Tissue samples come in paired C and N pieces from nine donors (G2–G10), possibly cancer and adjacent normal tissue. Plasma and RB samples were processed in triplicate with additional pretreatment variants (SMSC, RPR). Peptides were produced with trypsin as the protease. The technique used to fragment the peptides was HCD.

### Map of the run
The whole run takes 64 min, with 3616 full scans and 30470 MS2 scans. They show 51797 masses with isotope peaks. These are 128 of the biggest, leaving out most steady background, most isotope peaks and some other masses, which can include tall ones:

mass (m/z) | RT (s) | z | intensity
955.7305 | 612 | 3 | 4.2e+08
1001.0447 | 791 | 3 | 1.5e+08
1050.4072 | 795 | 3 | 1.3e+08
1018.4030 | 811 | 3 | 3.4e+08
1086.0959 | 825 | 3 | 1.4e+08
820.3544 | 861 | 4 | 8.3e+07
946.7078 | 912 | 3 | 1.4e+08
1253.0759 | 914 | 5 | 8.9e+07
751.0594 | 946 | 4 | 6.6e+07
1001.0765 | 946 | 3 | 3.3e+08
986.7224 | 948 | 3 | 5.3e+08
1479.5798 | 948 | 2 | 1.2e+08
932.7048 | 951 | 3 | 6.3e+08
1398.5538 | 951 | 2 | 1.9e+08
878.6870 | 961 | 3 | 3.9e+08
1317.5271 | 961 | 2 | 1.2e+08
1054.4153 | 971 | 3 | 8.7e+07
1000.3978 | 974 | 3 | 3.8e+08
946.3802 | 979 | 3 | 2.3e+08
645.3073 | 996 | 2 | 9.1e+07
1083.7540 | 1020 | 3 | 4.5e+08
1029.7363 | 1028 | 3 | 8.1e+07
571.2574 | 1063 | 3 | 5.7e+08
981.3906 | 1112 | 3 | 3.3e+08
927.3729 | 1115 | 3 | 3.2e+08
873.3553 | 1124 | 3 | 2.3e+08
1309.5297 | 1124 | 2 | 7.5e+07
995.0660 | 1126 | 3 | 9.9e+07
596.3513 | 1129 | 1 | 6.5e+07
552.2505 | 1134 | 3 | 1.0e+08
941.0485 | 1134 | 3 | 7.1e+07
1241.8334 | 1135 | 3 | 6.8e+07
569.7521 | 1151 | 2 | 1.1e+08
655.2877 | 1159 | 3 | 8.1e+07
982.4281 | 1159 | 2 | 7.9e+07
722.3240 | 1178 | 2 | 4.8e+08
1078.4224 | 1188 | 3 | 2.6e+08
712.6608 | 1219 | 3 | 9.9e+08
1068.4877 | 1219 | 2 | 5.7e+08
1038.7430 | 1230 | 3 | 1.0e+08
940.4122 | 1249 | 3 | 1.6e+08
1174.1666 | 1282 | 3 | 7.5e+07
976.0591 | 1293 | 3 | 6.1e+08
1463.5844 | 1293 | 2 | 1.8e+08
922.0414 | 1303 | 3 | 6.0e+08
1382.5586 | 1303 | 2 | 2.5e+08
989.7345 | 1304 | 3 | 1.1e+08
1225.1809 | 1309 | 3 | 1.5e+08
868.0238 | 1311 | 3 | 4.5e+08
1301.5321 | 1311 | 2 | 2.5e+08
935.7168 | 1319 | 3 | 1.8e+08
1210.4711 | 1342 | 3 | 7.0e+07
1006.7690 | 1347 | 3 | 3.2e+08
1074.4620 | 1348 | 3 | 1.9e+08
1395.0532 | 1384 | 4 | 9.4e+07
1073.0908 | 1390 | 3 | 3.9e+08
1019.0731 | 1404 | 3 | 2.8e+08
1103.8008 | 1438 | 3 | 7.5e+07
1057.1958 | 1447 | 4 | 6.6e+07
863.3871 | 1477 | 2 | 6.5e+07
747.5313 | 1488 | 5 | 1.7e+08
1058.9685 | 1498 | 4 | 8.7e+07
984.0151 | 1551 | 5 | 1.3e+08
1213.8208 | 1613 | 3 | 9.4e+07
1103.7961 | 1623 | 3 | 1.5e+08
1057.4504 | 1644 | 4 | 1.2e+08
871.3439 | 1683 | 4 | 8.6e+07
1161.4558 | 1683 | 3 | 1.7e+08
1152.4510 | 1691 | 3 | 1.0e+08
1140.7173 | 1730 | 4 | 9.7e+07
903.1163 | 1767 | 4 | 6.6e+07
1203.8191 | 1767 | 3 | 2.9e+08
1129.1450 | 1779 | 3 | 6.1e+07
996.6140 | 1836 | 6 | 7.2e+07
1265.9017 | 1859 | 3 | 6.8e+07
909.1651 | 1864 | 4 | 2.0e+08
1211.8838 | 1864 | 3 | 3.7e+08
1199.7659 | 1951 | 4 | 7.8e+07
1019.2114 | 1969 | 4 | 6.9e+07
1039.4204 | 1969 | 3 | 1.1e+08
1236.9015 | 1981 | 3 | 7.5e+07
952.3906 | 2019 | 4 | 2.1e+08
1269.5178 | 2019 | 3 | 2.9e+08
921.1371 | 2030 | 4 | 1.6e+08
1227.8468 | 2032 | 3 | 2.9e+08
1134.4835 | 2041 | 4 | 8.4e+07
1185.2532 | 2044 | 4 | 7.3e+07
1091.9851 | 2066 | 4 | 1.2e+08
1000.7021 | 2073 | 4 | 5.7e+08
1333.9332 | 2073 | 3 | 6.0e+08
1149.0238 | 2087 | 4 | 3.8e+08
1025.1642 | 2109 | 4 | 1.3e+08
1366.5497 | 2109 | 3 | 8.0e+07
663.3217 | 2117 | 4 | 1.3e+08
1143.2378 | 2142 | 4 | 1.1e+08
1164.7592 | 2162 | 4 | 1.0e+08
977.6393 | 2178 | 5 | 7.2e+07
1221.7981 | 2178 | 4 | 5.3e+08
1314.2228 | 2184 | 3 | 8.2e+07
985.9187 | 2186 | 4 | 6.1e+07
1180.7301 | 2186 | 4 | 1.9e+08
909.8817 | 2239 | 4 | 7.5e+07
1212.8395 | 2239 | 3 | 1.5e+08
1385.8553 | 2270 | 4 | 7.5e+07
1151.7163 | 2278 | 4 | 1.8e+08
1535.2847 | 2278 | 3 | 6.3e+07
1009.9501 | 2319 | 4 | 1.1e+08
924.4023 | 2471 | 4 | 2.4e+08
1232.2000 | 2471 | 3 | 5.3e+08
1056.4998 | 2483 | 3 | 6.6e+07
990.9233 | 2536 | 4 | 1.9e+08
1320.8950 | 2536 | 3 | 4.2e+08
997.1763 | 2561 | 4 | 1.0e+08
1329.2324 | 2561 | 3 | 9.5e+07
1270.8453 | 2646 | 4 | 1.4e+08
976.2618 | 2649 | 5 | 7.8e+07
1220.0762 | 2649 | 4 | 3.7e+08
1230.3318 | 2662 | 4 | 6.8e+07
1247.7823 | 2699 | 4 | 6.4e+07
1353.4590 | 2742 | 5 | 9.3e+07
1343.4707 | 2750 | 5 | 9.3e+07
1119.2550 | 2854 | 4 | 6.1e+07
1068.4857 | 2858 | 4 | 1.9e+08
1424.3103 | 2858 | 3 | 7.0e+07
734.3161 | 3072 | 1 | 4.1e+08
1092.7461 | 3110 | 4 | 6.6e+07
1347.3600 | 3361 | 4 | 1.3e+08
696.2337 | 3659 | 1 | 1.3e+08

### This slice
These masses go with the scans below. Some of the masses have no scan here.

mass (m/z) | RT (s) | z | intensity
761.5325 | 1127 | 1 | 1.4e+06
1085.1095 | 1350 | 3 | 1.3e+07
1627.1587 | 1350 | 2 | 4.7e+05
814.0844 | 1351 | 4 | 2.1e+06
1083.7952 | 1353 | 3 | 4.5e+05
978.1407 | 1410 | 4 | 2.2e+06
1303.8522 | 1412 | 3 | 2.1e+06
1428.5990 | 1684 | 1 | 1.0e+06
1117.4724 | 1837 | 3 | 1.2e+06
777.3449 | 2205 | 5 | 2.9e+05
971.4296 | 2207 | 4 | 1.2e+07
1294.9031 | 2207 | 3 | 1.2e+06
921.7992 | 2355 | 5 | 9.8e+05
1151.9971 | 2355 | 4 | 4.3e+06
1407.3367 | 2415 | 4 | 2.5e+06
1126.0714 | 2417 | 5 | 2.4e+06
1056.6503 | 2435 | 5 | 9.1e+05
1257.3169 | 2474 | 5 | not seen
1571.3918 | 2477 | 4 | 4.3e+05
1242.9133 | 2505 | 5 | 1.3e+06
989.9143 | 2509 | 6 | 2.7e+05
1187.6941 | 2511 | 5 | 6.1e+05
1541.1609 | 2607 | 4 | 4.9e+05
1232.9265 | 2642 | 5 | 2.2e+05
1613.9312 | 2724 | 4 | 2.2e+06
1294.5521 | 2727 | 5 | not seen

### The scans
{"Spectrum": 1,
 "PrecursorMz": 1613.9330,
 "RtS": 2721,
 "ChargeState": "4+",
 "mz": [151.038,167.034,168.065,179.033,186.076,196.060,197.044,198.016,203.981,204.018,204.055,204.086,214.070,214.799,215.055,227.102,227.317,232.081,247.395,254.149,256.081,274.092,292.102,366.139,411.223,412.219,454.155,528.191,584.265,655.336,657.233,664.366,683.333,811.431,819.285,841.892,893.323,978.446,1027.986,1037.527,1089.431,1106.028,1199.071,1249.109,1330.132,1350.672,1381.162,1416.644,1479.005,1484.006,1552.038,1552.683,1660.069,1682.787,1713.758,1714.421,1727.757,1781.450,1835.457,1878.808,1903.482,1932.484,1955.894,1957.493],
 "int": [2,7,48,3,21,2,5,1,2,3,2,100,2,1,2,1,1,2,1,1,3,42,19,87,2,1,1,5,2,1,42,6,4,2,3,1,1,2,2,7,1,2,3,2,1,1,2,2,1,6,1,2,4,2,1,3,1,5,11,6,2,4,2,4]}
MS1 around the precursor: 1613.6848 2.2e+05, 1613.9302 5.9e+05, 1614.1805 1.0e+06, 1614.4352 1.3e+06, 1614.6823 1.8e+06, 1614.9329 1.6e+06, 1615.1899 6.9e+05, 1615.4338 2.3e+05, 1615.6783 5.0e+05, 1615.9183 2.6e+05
Ion assignments: {"HexNAc-2H2O": 168.07, "HexNAc-H2O": 186.08, "HexNAc": 204.09, "internal-PE": 227.10, "internal-PGV": 254.15, "NeuAc-H2O": 274.09, "NeuAc": 292.10, "HexHexNAc": 366.14, "y(3)": 411.22, "internal-GKPE": 412.22, "Hex2HexNAc": 528.19, "b(7)": 584.27, "a(8)": 655.34, "HexHexNAcNeuAc": 657.23, "y(6)": 664.37, "b(8)": 683.33, "y(7)": 811.43, "y(15)(2+)": 841.89, "y(17)(2+)": 978.45, "y(18)(2+)": 1027.99, "y(9)": 1037.53, "b(11)": 1089.43, "y(20)(2+)": 1106.03, "y(21)(2+)": 1199.07, "y(23)(2+)": 1330.13, "Y1(3+)": 1484.01, "y(15)": 1682.79, "Y5(3+)": 1713.76, "y(17)": 1955.89}
Shortlist:
1. GDSGGPLVC(cam)MDANN(HexNAc4Hex5NeuAc2)VTYVWGVVSWGENC(cam)GKPEFPGVYTK selected as M+1, probable

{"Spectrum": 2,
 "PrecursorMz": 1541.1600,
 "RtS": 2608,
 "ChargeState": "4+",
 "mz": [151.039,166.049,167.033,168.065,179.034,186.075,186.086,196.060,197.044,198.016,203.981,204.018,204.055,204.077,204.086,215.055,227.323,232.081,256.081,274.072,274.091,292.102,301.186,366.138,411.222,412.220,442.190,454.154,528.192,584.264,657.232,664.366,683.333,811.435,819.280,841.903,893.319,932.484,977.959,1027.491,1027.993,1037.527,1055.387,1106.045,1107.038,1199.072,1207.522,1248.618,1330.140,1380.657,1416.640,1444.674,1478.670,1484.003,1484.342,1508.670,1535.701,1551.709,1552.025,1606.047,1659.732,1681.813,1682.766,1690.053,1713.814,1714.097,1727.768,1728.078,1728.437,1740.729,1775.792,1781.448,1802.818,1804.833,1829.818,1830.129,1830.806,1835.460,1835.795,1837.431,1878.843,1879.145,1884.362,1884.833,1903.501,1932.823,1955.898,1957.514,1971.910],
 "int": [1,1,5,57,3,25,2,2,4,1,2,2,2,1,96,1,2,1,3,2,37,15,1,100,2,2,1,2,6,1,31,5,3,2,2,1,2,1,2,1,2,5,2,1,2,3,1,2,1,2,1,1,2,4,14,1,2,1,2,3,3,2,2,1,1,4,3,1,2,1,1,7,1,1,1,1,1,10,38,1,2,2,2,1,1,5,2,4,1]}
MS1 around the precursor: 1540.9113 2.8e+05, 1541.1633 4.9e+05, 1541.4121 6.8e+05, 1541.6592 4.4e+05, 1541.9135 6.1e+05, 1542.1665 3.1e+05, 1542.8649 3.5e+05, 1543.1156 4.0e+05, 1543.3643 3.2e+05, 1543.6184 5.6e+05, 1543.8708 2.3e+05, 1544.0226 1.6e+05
Ion assignments: {"HexNAc-2H2O": 168.07, "HexNAc-H2O": 186.08, "internal-AN": 186.09, "HexNAc": 204.09, "NeuAc-H2O": 274.09, "NeuAc": 292.10, "HexHexNAc": 366.14, "y(3)": 411.22, "internal-GKPE": 412.22, "Hex2HexNAc": 528.19, "b(7)": 584.26, "HexHexNAcNeuAc": 657.23, "y(6)": 664.37, "b(8)": 683.33, "y(7)": 811.44, "y(15)(2+)": 841.90, "y(18)(2+)": 1027.99, "y(9)": 1037.53, "y(20)(2+)": 1106.05, "y(21)(2+)": 1199.07, "y(22)(2+)": 1248.62, "y(23)(2+)": 1330.14, "y(24)(2+)": 1380.66, "Y1(3+)": 1484.00, "Y1(3+) isotope": 1484.34, "y(27)-NH3(2+)": 1535.70, "Y2(3+)": 1551.71, "Y4(3+)": 1659.73, "y(15)": 1682.77, "y(17)": 1955.90}
Shortlist:
1. GDSGGPLVC(cam)MDANN(HexNAc4Hex5NeuAc1)VTYVWGVVSWGENC(cam)GKPEFPGVYTK selected as M+1, probable

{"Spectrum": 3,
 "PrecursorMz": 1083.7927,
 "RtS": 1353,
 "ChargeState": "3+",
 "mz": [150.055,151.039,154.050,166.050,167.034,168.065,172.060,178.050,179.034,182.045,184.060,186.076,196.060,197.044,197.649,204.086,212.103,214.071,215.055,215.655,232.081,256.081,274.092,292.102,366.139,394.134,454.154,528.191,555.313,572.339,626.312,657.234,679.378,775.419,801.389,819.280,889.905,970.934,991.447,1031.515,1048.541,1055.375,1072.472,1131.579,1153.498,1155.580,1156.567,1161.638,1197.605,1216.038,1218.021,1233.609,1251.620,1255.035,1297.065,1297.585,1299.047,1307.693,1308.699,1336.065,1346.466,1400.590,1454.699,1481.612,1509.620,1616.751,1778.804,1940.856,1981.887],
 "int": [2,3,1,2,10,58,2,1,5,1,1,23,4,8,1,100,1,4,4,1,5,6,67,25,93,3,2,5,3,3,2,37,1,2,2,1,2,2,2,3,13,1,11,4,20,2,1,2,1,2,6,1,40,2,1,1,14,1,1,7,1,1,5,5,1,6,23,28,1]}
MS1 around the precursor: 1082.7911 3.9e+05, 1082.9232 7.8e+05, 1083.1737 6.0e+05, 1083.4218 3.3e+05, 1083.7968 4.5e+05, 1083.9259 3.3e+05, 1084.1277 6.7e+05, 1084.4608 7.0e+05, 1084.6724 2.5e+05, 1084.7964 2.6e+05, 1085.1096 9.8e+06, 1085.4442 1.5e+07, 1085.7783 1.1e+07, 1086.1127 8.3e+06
Ion assignments: {"HexNAc-2H2O": 168.07, "HexNAc-H2O": 186.08, "HexNAc": 204.09, "internal-NP": 212.10, "NeuAc-H2O": 274.09, "NeuAc": 292.10, "HexHexNAc": 366.14, "Hex2HexNAc": 528.19, "y(5)-NH3": 555.31, "y(5)": 572.34, "Y1(2+)": 626.31, "HexHexNAcNeuAc": 657.23, "b(8)": 801.39, "Y4(2+)": 889.91, "Y5(2+)": 970.93, "Y0": 1048.54, "Y1": 1251.62, "Y2": 1454.70, "Y3": 1616.75, "Y4": 1778.80, "Y5": 1940.86}
Shortlist:
1. AFGSNPN(HexNAc7Hex3NeuAc1)LTK selected as M+2, probable

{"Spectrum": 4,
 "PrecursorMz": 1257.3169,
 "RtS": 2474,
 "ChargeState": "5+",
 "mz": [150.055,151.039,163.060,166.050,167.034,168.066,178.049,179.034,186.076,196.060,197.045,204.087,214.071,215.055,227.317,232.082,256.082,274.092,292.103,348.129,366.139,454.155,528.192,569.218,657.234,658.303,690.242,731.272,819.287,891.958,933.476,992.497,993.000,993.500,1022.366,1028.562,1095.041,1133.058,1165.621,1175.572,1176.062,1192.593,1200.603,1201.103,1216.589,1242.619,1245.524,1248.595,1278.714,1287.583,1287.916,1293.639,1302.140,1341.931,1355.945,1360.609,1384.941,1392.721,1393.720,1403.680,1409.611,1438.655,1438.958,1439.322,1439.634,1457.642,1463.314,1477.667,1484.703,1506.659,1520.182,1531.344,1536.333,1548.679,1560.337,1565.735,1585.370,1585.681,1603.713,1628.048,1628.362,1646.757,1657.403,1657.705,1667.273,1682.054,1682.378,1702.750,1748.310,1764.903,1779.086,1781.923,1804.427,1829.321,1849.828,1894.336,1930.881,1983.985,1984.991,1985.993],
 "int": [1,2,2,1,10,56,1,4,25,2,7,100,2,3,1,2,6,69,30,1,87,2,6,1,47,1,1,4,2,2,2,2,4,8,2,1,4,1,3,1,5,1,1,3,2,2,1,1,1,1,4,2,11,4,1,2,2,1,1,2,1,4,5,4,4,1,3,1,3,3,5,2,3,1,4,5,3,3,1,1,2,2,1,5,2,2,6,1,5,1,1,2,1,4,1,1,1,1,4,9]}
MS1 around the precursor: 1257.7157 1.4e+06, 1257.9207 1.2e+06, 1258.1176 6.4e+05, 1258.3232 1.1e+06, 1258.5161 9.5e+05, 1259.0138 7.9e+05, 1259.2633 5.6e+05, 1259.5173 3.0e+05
Ion assignments: -
Shortlist: no confident match

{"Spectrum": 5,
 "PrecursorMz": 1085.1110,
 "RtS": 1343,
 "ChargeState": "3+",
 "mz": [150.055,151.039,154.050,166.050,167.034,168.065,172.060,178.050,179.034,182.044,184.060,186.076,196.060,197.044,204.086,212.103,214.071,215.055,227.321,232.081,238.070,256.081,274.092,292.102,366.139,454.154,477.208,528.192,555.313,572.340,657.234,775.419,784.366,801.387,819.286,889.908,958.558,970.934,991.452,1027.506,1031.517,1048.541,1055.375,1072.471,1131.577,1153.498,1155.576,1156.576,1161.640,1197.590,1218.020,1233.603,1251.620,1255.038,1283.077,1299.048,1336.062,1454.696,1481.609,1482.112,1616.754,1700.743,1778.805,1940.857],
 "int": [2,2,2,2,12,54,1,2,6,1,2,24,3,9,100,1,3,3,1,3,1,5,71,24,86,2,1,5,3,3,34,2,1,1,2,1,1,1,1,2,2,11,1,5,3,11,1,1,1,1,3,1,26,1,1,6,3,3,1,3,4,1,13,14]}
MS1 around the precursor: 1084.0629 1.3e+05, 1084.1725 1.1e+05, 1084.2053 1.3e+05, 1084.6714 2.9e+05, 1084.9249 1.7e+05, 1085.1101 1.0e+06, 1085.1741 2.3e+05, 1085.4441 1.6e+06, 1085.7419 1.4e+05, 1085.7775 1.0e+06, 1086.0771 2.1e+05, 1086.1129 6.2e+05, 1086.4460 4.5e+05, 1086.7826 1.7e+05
Ion assignments: {"HexNAc-2H2O": 168.07, "HexNAc-H2O": 186.08, "HexNAc": 204.09, "internal-NP": 212.10, "NeuAc-H2O": 274.09, "NeuAc": 292.10, "HexHexNAc": 366.14, "b(5)": 477.21, "Hex2HexNAc": 528.19, "y(5)-NH3": 555.31, "y(5)": 572.34, "HexHexNAcNeuAc": 657.23, "b(8)-NH3": 784.37, "b(8)": 801.39, "Y4(2+)": 889.91, "Y5(2+)": 970.93, "Y0": 1048.54, "Y1": 1251.62, "Y2": 1454.70, "Y3": 1616.75, "Y4": 1778.81, "Y5": 1940.86}
Shortlist:
1. AFGSNPN(HexNAc4Hex5NeuAc2)LTK, probable

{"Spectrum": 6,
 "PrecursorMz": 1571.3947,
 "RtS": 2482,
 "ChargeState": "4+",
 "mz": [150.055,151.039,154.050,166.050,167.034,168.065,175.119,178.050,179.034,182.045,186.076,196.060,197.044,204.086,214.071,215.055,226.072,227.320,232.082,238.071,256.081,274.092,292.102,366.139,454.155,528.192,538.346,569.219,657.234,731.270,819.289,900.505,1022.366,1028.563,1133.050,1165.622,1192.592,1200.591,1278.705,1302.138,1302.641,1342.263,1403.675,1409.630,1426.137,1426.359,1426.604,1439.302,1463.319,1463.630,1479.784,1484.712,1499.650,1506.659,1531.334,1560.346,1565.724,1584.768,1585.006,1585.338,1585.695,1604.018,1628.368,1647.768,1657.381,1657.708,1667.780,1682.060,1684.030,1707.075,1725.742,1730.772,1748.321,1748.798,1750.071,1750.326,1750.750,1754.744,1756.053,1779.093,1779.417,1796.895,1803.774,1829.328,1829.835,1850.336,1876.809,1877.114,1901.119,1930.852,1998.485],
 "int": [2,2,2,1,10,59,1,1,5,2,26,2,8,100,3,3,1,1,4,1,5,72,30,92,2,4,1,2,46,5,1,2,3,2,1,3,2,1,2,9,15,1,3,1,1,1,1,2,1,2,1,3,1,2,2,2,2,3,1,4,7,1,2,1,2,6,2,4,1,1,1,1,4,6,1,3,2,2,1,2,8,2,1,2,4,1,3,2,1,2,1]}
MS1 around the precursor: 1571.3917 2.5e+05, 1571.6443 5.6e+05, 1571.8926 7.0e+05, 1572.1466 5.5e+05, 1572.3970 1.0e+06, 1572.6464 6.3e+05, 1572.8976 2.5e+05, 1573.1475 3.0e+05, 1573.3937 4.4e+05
Ion assignments: {"HexNAc-2H2O": 168.07, "y(1)": 175.12, "HexNAc-H2O": 186.08, "HexNAc": 204.09, "NeuAc-H2O": 274.09, "NeuAc": 292.10, "HexHexNAc": 366.14, "Hex2HexNAc": 528.19, "y(4)": 538.35, "HexHexNAcNeuAc": 657.23, "y(7)": 900.51, "y(8)": 1028.56, "y(9)": 1165.62, "Y0(2+)": 1200.59, "y(10)": 1278.71, "Y1(2+)": 1302.14, "Y1(2+) isotope": 1302.64, "Y2(2+)": 1403.68, "Y3(2+)": 1484.71, "Y4(2+)": 1565.72}
Shortlist:
1. FNLTETSEAEIHQSFQHLLR plus an N-glycan near 3882 Da; its composition is open, probable

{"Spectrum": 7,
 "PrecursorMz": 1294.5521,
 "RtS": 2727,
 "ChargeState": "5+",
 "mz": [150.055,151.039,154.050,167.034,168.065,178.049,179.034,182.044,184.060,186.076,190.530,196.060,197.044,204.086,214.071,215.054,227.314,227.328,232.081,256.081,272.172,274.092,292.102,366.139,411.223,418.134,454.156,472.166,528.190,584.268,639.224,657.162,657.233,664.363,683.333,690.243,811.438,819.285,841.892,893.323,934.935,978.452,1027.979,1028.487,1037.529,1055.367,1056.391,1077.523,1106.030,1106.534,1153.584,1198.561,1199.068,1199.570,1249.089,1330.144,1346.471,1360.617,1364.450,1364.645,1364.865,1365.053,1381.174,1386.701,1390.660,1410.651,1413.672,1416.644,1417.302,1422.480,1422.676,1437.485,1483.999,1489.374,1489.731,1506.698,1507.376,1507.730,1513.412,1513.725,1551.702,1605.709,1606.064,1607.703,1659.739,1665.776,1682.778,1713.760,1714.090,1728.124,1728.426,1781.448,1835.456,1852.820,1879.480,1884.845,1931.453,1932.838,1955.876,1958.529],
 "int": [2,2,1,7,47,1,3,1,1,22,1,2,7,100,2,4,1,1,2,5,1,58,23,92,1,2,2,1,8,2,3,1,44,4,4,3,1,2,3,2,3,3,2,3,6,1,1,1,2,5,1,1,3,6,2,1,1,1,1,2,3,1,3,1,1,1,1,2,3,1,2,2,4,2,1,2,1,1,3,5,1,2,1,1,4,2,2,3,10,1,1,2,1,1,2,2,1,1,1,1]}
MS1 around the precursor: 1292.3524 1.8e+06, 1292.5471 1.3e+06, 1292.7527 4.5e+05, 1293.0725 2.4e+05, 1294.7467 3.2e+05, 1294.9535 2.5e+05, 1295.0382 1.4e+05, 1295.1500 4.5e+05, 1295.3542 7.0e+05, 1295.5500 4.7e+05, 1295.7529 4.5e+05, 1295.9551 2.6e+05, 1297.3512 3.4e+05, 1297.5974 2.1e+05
Ion assignments: {"HexNAc-2H2O": 168.07, "HexNAc-H2O": 186.08, "HexNAc": 204.09, "NeuAc-H2O": 274.09, "NeuAc": 292.10, "HexHexNAc": 366.14, "y(3)": 411.22, "Hex2HexNAc": 528.19, "b(7)": 584.27, "HexHexNAcNeuAc": 657.23, "y(6)": 664.36, "b(8)": 683.33, "y(7)": 811.44, "y(15)(2+)": 841.89, "y(16)(2+)": 934.94, "y(17)(2+)": 978.45, "y(18)(2+)": 1027.98, "y(18)(2+) isotope": 1028.49, "y(9)": 1037.53, "y(19)(2+)": 1077.52, "y(20)(2+)": 1106.03, "y(20)(2+) isotope": 1106.53, "y(21)(2+)": 1199.07, "y(21)(2+) isotope": 1199.57, "y(23)(2+)": 1330.14, "y(12)-H2O": 1364.65, "Y1(3+)": 1484.00, "Y2(3+)": 1551.70, "b(30)(2+)": 1605.71, "Y4(3+)": 1659.74, "y(15)-NH3": 1665.78, "y(15)": 1682.78, "Y5(3+)": 1713.76, "Y5(3+) isotope": 1714.09, "y(17)": 1955.88}
Shortlist:
1. GDSGGPLVC(cam)MDANNVTYVWGVVSWGENC(cam)GKPEFPGVYTK with an N-glycan of about 2222 Da, composition not settled, probable

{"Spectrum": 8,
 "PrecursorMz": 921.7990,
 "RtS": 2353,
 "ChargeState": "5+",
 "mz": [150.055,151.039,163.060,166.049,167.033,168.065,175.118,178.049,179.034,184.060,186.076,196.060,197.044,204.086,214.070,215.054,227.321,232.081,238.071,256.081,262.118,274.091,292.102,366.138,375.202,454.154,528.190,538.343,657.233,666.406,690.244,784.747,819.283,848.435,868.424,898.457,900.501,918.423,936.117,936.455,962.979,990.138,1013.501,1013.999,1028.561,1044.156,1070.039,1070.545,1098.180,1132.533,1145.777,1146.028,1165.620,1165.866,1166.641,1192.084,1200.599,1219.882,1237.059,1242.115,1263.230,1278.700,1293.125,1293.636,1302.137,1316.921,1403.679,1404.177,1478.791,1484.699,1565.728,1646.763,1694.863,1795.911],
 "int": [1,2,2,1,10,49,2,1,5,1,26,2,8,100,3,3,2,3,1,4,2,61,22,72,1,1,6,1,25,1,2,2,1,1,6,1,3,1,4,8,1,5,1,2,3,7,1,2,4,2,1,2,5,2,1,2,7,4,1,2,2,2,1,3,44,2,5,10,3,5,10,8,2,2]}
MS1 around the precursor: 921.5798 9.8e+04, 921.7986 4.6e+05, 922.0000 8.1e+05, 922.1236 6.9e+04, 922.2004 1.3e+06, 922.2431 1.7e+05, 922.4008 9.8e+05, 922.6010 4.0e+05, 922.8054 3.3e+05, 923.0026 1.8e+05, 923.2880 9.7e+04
Ion assignments: {"HexNAc-2H2O": 168.07, "y(1)": 175.12, "HexNAc-H2O": 186.08, "HexNAc": 204.09, "b(2)": 262.12, "NeuAc-H2O": 274.09, "NeuAc": 292.10, "HexHexNAc": 366.14, "b(3)": 375.20, "Hex2HexNAc": 528.19, "y(4)": 538.34, "HexHexNAcNeuAc": 657.23, "y(5)": 666.41, "Y1(3+)": 868.42, "y(15)(2+)": 898.46, "y(7)": 900.50, "Y2(3+)": 936.12, "Y2(3+) isotope": 936.46, "y(16)(2+)": 962.98, "Y3(3+)": 990.14, "y(17)(2+)": 1013.50, "y(17)(2+) isotope": 1014.00, "y(8)": 1028.56, "Y4(3+)": 1044.16, "y(18)(2+)": 1070.04, "y(18)(2+) isotope": 1070.55, "Y5(3+)": 1098.18, "y(9)": 1165.62, "Y0(2+)": 1200.60, "y(10)": 1278.70, "Y1(2+)": 1302.14, "Y2(2+)": 1403.68, "Y2(2+) isotope": 1404.18, "y(12)": 1478.79, "Y3(2+)": 1484.70, "Y4(2+)": 1565.73, "Y5(2+)": 1646.76, "y(14)": 1694.86, "y(15)": 1795.91}
Shortlist:
1. FN(HexNAc4Hex5NeuAc2)LTETSEAEIHQSFQHLLR, probable

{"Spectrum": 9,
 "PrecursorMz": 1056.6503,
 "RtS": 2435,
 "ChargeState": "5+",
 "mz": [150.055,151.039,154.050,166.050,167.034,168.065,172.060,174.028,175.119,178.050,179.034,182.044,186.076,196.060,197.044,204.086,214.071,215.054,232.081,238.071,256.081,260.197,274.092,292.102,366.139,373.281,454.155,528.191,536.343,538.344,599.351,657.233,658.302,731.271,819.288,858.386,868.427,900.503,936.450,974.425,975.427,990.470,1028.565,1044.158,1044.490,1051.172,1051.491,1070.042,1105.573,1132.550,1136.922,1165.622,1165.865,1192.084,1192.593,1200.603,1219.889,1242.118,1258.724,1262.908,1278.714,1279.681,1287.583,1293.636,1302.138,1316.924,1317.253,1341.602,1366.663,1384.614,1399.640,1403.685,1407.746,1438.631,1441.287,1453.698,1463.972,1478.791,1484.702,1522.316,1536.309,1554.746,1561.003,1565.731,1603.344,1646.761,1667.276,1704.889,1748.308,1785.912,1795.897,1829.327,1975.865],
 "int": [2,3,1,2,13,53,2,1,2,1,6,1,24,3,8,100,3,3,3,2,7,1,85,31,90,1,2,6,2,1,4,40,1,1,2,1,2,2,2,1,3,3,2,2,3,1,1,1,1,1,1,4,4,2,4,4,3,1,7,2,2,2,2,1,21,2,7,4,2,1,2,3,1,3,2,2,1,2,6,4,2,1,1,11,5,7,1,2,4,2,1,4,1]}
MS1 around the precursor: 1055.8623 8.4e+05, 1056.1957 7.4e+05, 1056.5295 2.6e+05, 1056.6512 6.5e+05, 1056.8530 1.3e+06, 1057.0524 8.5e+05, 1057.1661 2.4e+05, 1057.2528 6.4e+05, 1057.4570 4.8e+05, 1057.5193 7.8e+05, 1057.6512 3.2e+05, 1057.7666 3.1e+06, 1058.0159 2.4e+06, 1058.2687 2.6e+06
Ion assignments: {"HexNAc-2H2O": 168.07, "y(1)": 175.12, "HexNAc-H2O": 186.08, "HexNAc": 204.09, "NeuAc-H2O": 274.09, "NeuAc": 292.10, "HexHexNAc": 366.14, "Hex2HexNAc": 528.19, "y(4)": 538.34, "HexHexNAcNeuAc": 657.23, "Y1(3+)": 868.43, "y(7)": 900.50, "y(8)": 1028.57, "Y4(3+)": 1044.16, "Y4(3+) isotope": 1044.49, "y(18)(2+)": 1070.04, "y(9)": 1165.62, "Y0(2+)": 1200.60, "y(10)": 1278.71, "Y1(2+)": 1302.14, "Y2(2+)": 1403.69, "y(11)": 1407.75, "y(12)": 1478.79, "Y3(2+)": 1484.70, "Y4(2+)": 1565.73, "Y5(2+)": 1646.76, "y(15)": 1795.90}
Shortlist:
1. FNLTETSEAEIHQSFQHLLR plus an N-glycan near 2879 Da; its composition is open, probable

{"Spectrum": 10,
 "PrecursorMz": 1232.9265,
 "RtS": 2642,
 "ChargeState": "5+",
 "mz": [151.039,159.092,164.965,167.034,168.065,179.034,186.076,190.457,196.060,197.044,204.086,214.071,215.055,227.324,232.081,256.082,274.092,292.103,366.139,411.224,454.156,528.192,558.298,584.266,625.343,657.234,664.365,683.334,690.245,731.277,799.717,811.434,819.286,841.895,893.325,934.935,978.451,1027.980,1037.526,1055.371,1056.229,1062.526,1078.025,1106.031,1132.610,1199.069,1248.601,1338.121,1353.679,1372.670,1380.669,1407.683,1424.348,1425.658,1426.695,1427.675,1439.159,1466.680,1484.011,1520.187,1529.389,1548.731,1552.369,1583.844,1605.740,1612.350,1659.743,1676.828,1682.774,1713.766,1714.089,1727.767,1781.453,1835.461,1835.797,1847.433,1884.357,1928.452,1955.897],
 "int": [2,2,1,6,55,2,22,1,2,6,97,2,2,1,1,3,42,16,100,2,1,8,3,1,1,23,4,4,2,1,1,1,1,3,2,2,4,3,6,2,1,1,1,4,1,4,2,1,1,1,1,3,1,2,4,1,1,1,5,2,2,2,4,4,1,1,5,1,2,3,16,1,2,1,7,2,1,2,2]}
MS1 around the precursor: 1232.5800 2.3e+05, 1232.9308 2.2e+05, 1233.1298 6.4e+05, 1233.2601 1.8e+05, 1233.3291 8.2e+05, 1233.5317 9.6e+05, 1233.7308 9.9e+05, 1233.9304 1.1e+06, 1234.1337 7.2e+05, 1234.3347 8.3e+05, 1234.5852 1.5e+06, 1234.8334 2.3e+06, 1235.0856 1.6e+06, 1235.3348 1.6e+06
Ion assignments: {"W immonium": 159.09, "HexNAc-2H2O": 168.07, "HexNAc-H2O": 186.08, "HexNAc": 204.09, "NeuAc-H2O": 274.09, "NeuAc": 292.10, "HexHexNAc": 366.14, "y(3)": 411.22, "Hex2HexNAc": 528.19, "b(7)": 584.27, "HexHexNAcNeuAc": 657.23, "y(6)": 664.37, "b(8)": 683.33, "y(21)(3+)": 799.72, "y(7)": 811.43, "y(15)(2+)": 841.90, "y(16)(2+)": 934.94, "y(17)(2+)": 978.45, "y(18)(2+)": 1027.98, "y(9)": 1037.53, "y(20)(2+)": 1106.03, "y(21)(2+)": 1199.07, "y(22)(2+)": 1248.60, "y(24)(2+)": 1380.67, "Y1(3+)": 1484.01, "Y4(3+)": 1659.74, "y(15)": 1682.77, "Y5(3+)": 1713.77, "Y5(3+) isotope": 1714.09, "y(17)": 1955.90}
Shortlist:
1. GDSGGPLVC(cam)MDANN(HexNAc4Hex5NeuAc1)VTYVWGVVSWGENC(cam)GKPEFPGVYTK, probable

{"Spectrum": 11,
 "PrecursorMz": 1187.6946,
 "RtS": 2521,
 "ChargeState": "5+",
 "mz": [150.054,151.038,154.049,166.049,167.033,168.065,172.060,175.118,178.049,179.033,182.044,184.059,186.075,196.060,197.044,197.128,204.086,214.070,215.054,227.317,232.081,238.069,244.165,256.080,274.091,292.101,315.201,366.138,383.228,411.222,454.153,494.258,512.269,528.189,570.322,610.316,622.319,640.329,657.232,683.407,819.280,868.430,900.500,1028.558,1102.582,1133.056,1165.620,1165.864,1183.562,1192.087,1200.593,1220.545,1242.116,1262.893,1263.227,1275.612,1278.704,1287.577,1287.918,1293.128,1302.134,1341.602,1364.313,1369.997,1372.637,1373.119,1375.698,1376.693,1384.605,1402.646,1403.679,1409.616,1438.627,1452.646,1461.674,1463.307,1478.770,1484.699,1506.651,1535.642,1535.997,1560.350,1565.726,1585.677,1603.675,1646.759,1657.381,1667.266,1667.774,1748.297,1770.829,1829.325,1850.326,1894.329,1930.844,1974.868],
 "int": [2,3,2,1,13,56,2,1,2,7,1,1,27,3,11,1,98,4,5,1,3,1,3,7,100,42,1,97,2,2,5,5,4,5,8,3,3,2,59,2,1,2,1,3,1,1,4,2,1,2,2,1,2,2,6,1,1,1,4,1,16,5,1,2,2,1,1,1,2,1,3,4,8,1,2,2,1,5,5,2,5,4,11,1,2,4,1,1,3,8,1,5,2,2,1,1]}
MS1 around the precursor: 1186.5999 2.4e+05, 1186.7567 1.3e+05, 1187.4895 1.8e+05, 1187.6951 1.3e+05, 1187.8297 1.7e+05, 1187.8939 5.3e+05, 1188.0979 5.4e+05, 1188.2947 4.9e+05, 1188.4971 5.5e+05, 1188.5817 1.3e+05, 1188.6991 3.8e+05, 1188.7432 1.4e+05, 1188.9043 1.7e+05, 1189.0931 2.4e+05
Ion assignments: {"HexNAc-2H2O": 168.07, "y(1)": 175.12, "HexNAc-H2O": 186.08, "HexNAc": 204.09, "NeuAc-H2O": 274.09, "NeuAc": 292.10, "HexHexNAc": 366.14, "Hex2HexNAc": 528.19, "HexHexNAcNeuAc": 657.23, "Y1(3+)": 868.43, "y(7)": 900.50, "y(8)": 1028.56, "y(9)": 1165.62, "Y0(2+)": 1200.59, "y(10)": 1278.70, "Y1(2+)": 1302.13, "b(12)": 1372.64, "Y2(2+)": 1403.68, "y(12)": 1478.77, "Y3(2+)": 1484.70, "Y4(2+)": 1565.73, "Y5(2+)": 1646.76}
Shortlist:
1. FNLTETSEAEIHQSFQHLLR, glycosylated (about 3534 Da of glycan, composition uncertain), probable

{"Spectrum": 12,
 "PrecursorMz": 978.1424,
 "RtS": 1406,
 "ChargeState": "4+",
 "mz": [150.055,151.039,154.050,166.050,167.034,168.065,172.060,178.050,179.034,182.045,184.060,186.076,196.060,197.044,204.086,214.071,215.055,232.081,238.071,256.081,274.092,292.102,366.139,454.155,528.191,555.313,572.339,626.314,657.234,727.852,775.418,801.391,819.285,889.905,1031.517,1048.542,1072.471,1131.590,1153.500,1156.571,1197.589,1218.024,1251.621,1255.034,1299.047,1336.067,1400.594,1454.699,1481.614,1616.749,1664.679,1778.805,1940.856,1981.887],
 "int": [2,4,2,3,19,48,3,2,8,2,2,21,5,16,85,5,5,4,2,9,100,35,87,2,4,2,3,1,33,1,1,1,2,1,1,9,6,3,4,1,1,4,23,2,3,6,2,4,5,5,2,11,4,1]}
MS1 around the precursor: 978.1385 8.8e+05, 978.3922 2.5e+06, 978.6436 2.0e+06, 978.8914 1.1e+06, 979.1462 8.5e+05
Ion assignments: {"HexNAc-2H2O": 168.07, "HexNAc-H2O": 186.08, "HexNAc": 204.09, "NeuAc-H2O": 274.09, "NeuAc": 292.10, "HexHexNAc": 366.14, "Hex2HexNAc": 528.19, "y(5)-NH3": 555.31, "y(5)": 572.34, "Y1(2+)": 626.31, "HexHexNAcNeuAc": 657.23, "Y2(2+)": 727.85, "b(8)": 801.39, "Y4(2+)": 889.91, "Y0": 1048.54, "Y1": 1251.62, "Y2": 1454.70, "Y3": 1616.75, "Y4": 1778.81, "Y5": 1940.86}
Shortlist:
1. AFGSNPN(HexNAc5Hex6NeuAc3)LTK, probable

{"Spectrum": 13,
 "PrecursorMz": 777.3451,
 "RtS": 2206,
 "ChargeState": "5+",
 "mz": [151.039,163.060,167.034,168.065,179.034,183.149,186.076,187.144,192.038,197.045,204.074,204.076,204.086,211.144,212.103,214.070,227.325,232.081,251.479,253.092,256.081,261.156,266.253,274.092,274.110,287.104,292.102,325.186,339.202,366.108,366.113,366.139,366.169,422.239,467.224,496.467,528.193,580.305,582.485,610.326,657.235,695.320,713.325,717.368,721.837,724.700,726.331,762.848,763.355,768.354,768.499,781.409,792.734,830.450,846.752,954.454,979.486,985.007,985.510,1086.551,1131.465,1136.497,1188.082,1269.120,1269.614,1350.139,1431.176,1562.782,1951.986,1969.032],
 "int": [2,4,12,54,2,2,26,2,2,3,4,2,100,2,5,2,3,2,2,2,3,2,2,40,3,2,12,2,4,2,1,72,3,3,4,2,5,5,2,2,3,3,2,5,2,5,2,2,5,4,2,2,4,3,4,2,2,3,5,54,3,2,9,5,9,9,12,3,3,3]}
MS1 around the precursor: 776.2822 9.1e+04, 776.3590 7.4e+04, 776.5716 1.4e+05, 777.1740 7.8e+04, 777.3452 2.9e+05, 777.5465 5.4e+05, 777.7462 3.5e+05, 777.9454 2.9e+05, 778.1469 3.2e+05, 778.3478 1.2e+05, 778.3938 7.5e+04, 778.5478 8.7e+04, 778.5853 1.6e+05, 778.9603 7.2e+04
Ion assignments: {"HexNAc-2H2O": 168.07, "HexNAc-H2O": 186.08, "a(2)": 187.14, "HexNAc": 204.09, "internal-HD": 253.09, "y(2)": 261.16, "NeuAc-H2O": 274.09, "NeuAc": 292.10, "HexHexNAc": 366.14, "b(4)": 467.22, "Hex2HexNAc": 528.19, "b(5)": 580.31, "b(10)(2+)": 610.33, "HexHexNAcNeuAc": 657.24, "b(6)": 717.37, "Y1(3+)": 724.70, "b(13)(2+)": 781.41, "b(7)": 830.45, "Y5(3+)": 954.45, "Y0(2+)": 985.01, "Y0(2+) isotope": 985.51, "Y1(2+)": 1086.55, "Y2(2+)": 1188.08, "Y3(2+)": 1269.12, "Y3(2+) isotope": 1269.61, "Y4(2+)": 1350.14, "Y5(2+)": 1431.18}
Shortlist:
1. TIHDLHLFIENIDFN(HexNAc4Hex5NeuAc1)K, probable

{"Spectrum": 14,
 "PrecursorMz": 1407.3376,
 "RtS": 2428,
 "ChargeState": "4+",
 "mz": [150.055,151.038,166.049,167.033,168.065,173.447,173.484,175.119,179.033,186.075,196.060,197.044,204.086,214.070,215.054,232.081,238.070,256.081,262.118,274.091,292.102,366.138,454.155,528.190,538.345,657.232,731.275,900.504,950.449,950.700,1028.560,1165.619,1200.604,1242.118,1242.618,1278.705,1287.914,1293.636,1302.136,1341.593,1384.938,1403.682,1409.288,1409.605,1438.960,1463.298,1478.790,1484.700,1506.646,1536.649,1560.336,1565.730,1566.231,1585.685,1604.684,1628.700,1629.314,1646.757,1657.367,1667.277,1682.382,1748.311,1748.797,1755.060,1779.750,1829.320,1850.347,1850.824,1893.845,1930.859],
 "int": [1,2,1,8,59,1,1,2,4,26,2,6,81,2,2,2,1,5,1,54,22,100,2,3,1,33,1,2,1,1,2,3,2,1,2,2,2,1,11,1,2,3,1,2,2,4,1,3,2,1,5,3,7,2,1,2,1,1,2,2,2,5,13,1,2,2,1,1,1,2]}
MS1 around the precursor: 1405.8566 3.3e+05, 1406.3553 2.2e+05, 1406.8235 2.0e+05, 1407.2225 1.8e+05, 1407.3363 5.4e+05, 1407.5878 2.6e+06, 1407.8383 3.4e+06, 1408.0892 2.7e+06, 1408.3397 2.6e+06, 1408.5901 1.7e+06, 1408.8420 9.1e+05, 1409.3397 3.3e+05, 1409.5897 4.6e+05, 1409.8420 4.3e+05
Ion assignments: {"HexNAc-2H2O": 168.07, "y(1)": 175.12, "HexNAc-H2O": 186.08, "HexNAc": 204.09, "b(2)": 262.12, "NeuAc-H2O": 274.09, "NeuAc": 292.10, "HexHexNAc": 366.14, "Hex2HexNAc": 528.19, "y(4)": 538.35, "HexHexNAcNeuAc": 657.23, "y(7)": 900.50, "y(8)": 1028.56, "y(9)": 1165.62, "Y0(2+)": 1200.60, "y(10)": 1278.71, "Y1(2+)": 1302.14, "Y2(2+)": 1403.68, "y(12)": 1478.79, "Y3(2+)": 1484.70, "Y4(2+)": 1565.73, "Y4(2+) isotope": 1566.23, "Y5(2+)": 1646.76}
Shortlist:
1. FN(HexNAc6Hex7NeuAc3)LTETSEAEIHQSFQHLLR, probable

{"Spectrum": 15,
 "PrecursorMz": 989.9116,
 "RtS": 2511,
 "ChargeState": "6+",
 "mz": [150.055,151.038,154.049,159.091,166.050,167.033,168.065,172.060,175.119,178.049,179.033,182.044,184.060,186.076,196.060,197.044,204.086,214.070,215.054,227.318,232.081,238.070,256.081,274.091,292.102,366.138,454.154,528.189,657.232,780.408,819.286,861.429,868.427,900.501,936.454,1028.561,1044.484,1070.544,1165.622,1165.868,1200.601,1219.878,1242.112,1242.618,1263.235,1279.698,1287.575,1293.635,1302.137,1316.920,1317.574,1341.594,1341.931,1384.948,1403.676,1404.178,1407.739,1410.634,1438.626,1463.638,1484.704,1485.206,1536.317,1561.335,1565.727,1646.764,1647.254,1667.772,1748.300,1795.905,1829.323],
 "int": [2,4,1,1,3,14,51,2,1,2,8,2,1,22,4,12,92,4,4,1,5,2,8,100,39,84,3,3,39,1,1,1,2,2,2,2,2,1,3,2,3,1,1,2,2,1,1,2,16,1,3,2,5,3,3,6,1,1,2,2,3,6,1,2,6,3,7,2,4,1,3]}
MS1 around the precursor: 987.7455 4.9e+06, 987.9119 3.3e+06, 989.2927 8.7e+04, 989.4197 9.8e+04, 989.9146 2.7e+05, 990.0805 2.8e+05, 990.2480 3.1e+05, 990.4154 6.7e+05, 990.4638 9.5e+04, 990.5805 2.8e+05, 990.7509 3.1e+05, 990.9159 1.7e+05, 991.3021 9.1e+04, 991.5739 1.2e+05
Ion assignments: {"HexNAc-2H2O": 168.07, "y(1)": 175.12, "HexNAc-H2O": 186.08, "HexNAc": 204.09, "NeuAc-H2O": 274.09, "NeuAc": 292.10, "HexHexNAc": 366.14, "Hex2HexNAc": 528.19, "HexHexNAcNeuAc": 657.23, "Y1(3+)": 868.43, "y(7)": 900.50, "y(8)": 1028.56, "y(9)": 1165.62, "Y0(2+)": 1200.60, "Y1(2+)": 1302.14, "Y2(2+)": 1403.68, "Y2(2+) isotope": 1404.18, "y(11)": 1407.74, "Y3(2+)": 1484.70, "Y3(2+) isotope": 1485.21, "Y4(2+)": 1565.73, "Y5(2+)": 1646.76, "Y5(2+) isotope": 1647.25, "y(15)": 1795.91}
Shortlist:
1. FNLTETSEAEIHQSFQHLLR carrying about 3534 Da of N-glycan of unsettled composition, probable

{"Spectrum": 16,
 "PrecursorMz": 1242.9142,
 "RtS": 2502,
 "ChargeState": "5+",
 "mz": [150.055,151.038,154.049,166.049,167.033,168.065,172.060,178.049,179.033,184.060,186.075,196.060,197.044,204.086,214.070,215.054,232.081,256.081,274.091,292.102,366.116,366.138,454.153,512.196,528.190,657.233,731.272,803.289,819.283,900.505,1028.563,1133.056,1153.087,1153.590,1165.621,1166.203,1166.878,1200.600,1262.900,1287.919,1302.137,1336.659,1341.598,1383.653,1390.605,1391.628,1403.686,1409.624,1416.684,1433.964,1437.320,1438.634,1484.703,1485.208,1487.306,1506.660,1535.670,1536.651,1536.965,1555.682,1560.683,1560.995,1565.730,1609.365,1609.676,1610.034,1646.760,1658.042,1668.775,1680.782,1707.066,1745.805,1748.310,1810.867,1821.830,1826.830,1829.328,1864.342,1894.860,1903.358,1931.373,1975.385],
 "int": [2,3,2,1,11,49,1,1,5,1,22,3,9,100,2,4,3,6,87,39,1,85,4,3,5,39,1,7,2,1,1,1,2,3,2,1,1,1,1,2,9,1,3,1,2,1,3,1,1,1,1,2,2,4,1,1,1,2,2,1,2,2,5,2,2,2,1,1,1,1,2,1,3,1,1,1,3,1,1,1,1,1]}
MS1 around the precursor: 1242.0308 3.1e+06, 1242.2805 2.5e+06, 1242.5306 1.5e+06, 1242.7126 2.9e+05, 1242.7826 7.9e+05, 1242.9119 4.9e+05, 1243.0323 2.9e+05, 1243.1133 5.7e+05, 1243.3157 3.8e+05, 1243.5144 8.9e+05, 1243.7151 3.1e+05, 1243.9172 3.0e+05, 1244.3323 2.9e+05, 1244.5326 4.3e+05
Ion assignments: -
Shortlist: unidentified

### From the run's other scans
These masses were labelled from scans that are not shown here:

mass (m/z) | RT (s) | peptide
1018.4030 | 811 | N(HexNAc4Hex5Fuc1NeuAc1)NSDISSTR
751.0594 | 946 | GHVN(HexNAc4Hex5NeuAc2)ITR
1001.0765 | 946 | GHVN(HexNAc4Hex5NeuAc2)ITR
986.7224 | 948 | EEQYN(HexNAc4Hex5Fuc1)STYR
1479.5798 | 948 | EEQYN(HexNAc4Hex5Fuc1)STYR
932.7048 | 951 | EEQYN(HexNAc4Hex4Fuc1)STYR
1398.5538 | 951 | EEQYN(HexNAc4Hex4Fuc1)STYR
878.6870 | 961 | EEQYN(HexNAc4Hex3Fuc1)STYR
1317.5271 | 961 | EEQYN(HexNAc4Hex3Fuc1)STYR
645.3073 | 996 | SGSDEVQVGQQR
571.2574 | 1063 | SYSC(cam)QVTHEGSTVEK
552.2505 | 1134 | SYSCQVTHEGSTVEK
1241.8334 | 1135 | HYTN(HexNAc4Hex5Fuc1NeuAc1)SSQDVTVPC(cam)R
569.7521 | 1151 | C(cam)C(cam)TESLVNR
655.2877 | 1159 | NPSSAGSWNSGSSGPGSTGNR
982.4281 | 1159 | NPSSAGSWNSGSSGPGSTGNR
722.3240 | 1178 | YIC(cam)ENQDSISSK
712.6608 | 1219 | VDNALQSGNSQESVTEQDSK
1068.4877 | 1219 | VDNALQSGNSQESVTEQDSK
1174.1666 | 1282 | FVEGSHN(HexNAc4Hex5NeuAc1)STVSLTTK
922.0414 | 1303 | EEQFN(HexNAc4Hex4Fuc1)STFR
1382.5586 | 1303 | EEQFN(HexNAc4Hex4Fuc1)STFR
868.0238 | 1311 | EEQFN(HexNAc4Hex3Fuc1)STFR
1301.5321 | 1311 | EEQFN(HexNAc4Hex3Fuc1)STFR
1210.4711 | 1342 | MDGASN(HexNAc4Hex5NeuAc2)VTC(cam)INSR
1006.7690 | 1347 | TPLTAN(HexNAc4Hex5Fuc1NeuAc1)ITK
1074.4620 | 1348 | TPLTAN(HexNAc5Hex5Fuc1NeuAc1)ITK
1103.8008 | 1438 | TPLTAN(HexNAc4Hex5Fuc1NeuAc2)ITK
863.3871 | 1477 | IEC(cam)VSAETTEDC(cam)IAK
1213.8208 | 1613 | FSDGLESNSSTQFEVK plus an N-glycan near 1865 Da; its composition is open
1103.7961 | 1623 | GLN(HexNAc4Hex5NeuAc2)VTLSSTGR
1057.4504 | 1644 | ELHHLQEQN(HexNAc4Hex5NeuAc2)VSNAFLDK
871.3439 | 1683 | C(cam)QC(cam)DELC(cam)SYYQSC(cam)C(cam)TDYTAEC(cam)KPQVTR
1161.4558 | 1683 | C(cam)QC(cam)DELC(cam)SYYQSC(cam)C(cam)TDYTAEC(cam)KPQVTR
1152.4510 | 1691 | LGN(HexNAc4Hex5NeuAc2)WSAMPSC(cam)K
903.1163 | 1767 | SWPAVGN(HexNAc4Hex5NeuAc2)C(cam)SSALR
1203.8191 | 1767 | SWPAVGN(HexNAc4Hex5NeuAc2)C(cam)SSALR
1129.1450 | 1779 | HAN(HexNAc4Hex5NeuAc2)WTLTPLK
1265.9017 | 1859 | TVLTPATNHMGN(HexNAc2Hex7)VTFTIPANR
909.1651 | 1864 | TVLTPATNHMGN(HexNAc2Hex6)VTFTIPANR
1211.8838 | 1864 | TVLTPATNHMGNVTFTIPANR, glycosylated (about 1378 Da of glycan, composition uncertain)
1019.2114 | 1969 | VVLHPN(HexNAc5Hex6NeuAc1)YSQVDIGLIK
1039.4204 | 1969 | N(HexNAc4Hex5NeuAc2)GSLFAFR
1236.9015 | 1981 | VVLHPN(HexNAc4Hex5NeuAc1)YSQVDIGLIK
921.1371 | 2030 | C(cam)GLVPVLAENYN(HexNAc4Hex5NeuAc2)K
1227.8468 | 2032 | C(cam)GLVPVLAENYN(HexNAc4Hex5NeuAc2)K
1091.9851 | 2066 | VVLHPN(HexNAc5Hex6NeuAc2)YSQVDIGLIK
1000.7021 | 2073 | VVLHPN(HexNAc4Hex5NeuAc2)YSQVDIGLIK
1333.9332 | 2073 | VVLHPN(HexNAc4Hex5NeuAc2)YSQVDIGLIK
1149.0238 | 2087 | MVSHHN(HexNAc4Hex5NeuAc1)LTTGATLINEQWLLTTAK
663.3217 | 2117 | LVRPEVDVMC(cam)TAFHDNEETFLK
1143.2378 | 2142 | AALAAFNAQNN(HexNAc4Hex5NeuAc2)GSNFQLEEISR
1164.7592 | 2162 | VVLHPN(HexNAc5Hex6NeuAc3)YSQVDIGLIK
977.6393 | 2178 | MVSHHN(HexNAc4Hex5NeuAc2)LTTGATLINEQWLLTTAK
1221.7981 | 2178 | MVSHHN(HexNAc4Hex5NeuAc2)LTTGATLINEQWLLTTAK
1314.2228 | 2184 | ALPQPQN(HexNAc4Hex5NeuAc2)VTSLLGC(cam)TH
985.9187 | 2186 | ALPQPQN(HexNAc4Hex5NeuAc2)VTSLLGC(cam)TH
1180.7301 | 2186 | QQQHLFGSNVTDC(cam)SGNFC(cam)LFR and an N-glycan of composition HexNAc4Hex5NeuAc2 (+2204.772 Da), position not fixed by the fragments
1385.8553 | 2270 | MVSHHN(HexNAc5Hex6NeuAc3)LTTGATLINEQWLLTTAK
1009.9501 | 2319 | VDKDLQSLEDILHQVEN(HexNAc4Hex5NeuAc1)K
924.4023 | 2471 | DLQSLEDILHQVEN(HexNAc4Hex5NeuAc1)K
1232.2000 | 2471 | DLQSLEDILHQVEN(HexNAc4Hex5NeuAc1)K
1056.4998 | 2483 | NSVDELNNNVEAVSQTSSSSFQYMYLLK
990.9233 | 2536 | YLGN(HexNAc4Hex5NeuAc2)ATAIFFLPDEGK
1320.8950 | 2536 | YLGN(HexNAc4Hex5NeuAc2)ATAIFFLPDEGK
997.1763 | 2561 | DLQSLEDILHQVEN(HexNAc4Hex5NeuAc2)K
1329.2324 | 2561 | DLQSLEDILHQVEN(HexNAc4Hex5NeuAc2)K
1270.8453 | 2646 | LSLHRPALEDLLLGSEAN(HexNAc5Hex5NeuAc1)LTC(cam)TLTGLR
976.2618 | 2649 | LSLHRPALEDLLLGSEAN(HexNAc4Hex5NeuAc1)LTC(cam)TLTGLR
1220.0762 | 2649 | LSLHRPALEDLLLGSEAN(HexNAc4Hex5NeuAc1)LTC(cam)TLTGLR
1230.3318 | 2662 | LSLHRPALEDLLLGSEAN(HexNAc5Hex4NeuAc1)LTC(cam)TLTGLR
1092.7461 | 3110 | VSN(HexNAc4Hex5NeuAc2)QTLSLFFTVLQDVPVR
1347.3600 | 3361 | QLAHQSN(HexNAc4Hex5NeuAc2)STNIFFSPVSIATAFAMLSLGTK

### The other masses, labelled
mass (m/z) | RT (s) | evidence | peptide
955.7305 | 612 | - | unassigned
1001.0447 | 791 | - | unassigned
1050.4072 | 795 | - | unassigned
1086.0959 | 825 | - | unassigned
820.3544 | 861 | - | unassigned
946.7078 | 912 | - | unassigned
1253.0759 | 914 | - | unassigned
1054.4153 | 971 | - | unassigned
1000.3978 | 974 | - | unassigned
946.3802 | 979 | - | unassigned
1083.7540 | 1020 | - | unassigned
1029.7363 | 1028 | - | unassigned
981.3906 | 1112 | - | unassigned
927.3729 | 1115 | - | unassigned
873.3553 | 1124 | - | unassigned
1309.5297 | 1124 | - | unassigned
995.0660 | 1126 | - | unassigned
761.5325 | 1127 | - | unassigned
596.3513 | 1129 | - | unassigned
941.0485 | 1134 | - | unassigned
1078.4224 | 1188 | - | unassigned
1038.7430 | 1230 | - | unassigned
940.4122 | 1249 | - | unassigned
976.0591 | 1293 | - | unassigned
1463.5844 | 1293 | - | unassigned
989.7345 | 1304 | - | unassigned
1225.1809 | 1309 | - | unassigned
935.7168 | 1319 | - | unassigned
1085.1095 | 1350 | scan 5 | AFGSNPN(HexNAc4Hex5NeuAc2)LTK
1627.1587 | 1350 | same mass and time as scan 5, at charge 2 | AFGSNPN(HexNAc4Hex5NeuAc2)LTK
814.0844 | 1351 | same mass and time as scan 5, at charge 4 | AFGSNPN(HexNAc4Hex5NeuAc2)LTK
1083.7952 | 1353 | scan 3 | AFGSNPN(HexNAc7Hex3NeuAc1)LTK selected as M+2
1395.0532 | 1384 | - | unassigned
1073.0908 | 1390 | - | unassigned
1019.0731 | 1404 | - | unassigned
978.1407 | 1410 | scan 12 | AFGSNPN(HexNAc5Hex6NeuAc3)LTK
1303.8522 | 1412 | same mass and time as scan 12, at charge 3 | AFGSNPN(HexNAc5Hex6NeuAc3)LTK
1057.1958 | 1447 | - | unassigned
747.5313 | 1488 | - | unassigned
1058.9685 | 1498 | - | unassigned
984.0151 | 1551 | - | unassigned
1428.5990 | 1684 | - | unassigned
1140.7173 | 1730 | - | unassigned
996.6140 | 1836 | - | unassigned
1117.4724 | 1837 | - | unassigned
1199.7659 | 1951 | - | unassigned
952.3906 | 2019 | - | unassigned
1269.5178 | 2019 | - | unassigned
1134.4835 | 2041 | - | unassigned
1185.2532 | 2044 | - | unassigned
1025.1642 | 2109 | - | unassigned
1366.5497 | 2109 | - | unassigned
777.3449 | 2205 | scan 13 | TIHDLHLFIENIDFN(HexNAc4Hex5NeuAc1)K
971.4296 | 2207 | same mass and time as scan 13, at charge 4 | TIHDLHLFIENIDFN(HexNAc4Hex5NeuAc1)K
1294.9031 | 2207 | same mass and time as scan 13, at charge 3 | TIHDLHLFIENIDFN(HexNAc4Hex5NeuAc1)K
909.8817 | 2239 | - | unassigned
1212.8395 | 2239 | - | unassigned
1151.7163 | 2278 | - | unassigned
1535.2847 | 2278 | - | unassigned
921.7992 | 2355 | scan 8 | FN(HexNAc4Hex5NeuAc2)LTETSEAEIHQSFQHLLR
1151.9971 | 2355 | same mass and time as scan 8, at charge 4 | FN(HexNAc4Hex5NeuAc2)LTETSEAEIHQSFQHLLR
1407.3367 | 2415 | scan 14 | FN(HexNAc6Hex7NeuAc3)LTETSEAEIHQSFQHLLR
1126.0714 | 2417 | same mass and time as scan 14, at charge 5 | FN(HexNAc6Hex7NeuAc3)LTETSEAEIHQSFQHLLR
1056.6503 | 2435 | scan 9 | FNLTETSEAEIHQSFQHLLR plus an N-glycan near 2879 Da; its composition is open
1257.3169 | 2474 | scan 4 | unassigned
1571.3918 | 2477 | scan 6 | FNLTETSEAEIHQSFQHLLR carrying about 3882 Da of N-glycan of unsettled composition
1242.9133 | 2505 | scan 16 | unassigned
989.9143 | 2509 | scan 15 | FNLTETSEAEIHQSFQHLLR plus an N-glycan near 3534 Da; its composition is open
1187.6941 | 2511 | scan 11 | FNLTETSEAEIHQSFQHLLR with an N-glycan of about 3534 Da, composition not settled
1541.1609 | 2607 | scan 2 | GDSGGPLVC(cam)MDANN(HexNAc4Hex5NeuAc1)VTYVWGVVSWGENC(cam)GKPEFPGVYTK selected as M+1
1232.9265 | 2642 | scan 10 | GDSGGPLVC(cam)MDANN(HexNAc4Hex5NeuAc1)VTYVWGVVSWGENC(cam)GKPEFPGVYTK
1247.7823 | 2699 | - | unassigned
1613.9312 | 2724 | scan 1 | GDSGGPLVC(cam)MDANN(HexNAc4Hex5NeuAc2)VTYVWGVVSWGENC(cam)GKPEFPGVYTK selected as M+1
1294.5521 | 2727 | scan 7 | GDSGGPLVC(cam)MDANNVTYVWGVVSWGENC(cam)GKPEFPGVYTK with an N-glycan of about 2222 Da, composition not settled
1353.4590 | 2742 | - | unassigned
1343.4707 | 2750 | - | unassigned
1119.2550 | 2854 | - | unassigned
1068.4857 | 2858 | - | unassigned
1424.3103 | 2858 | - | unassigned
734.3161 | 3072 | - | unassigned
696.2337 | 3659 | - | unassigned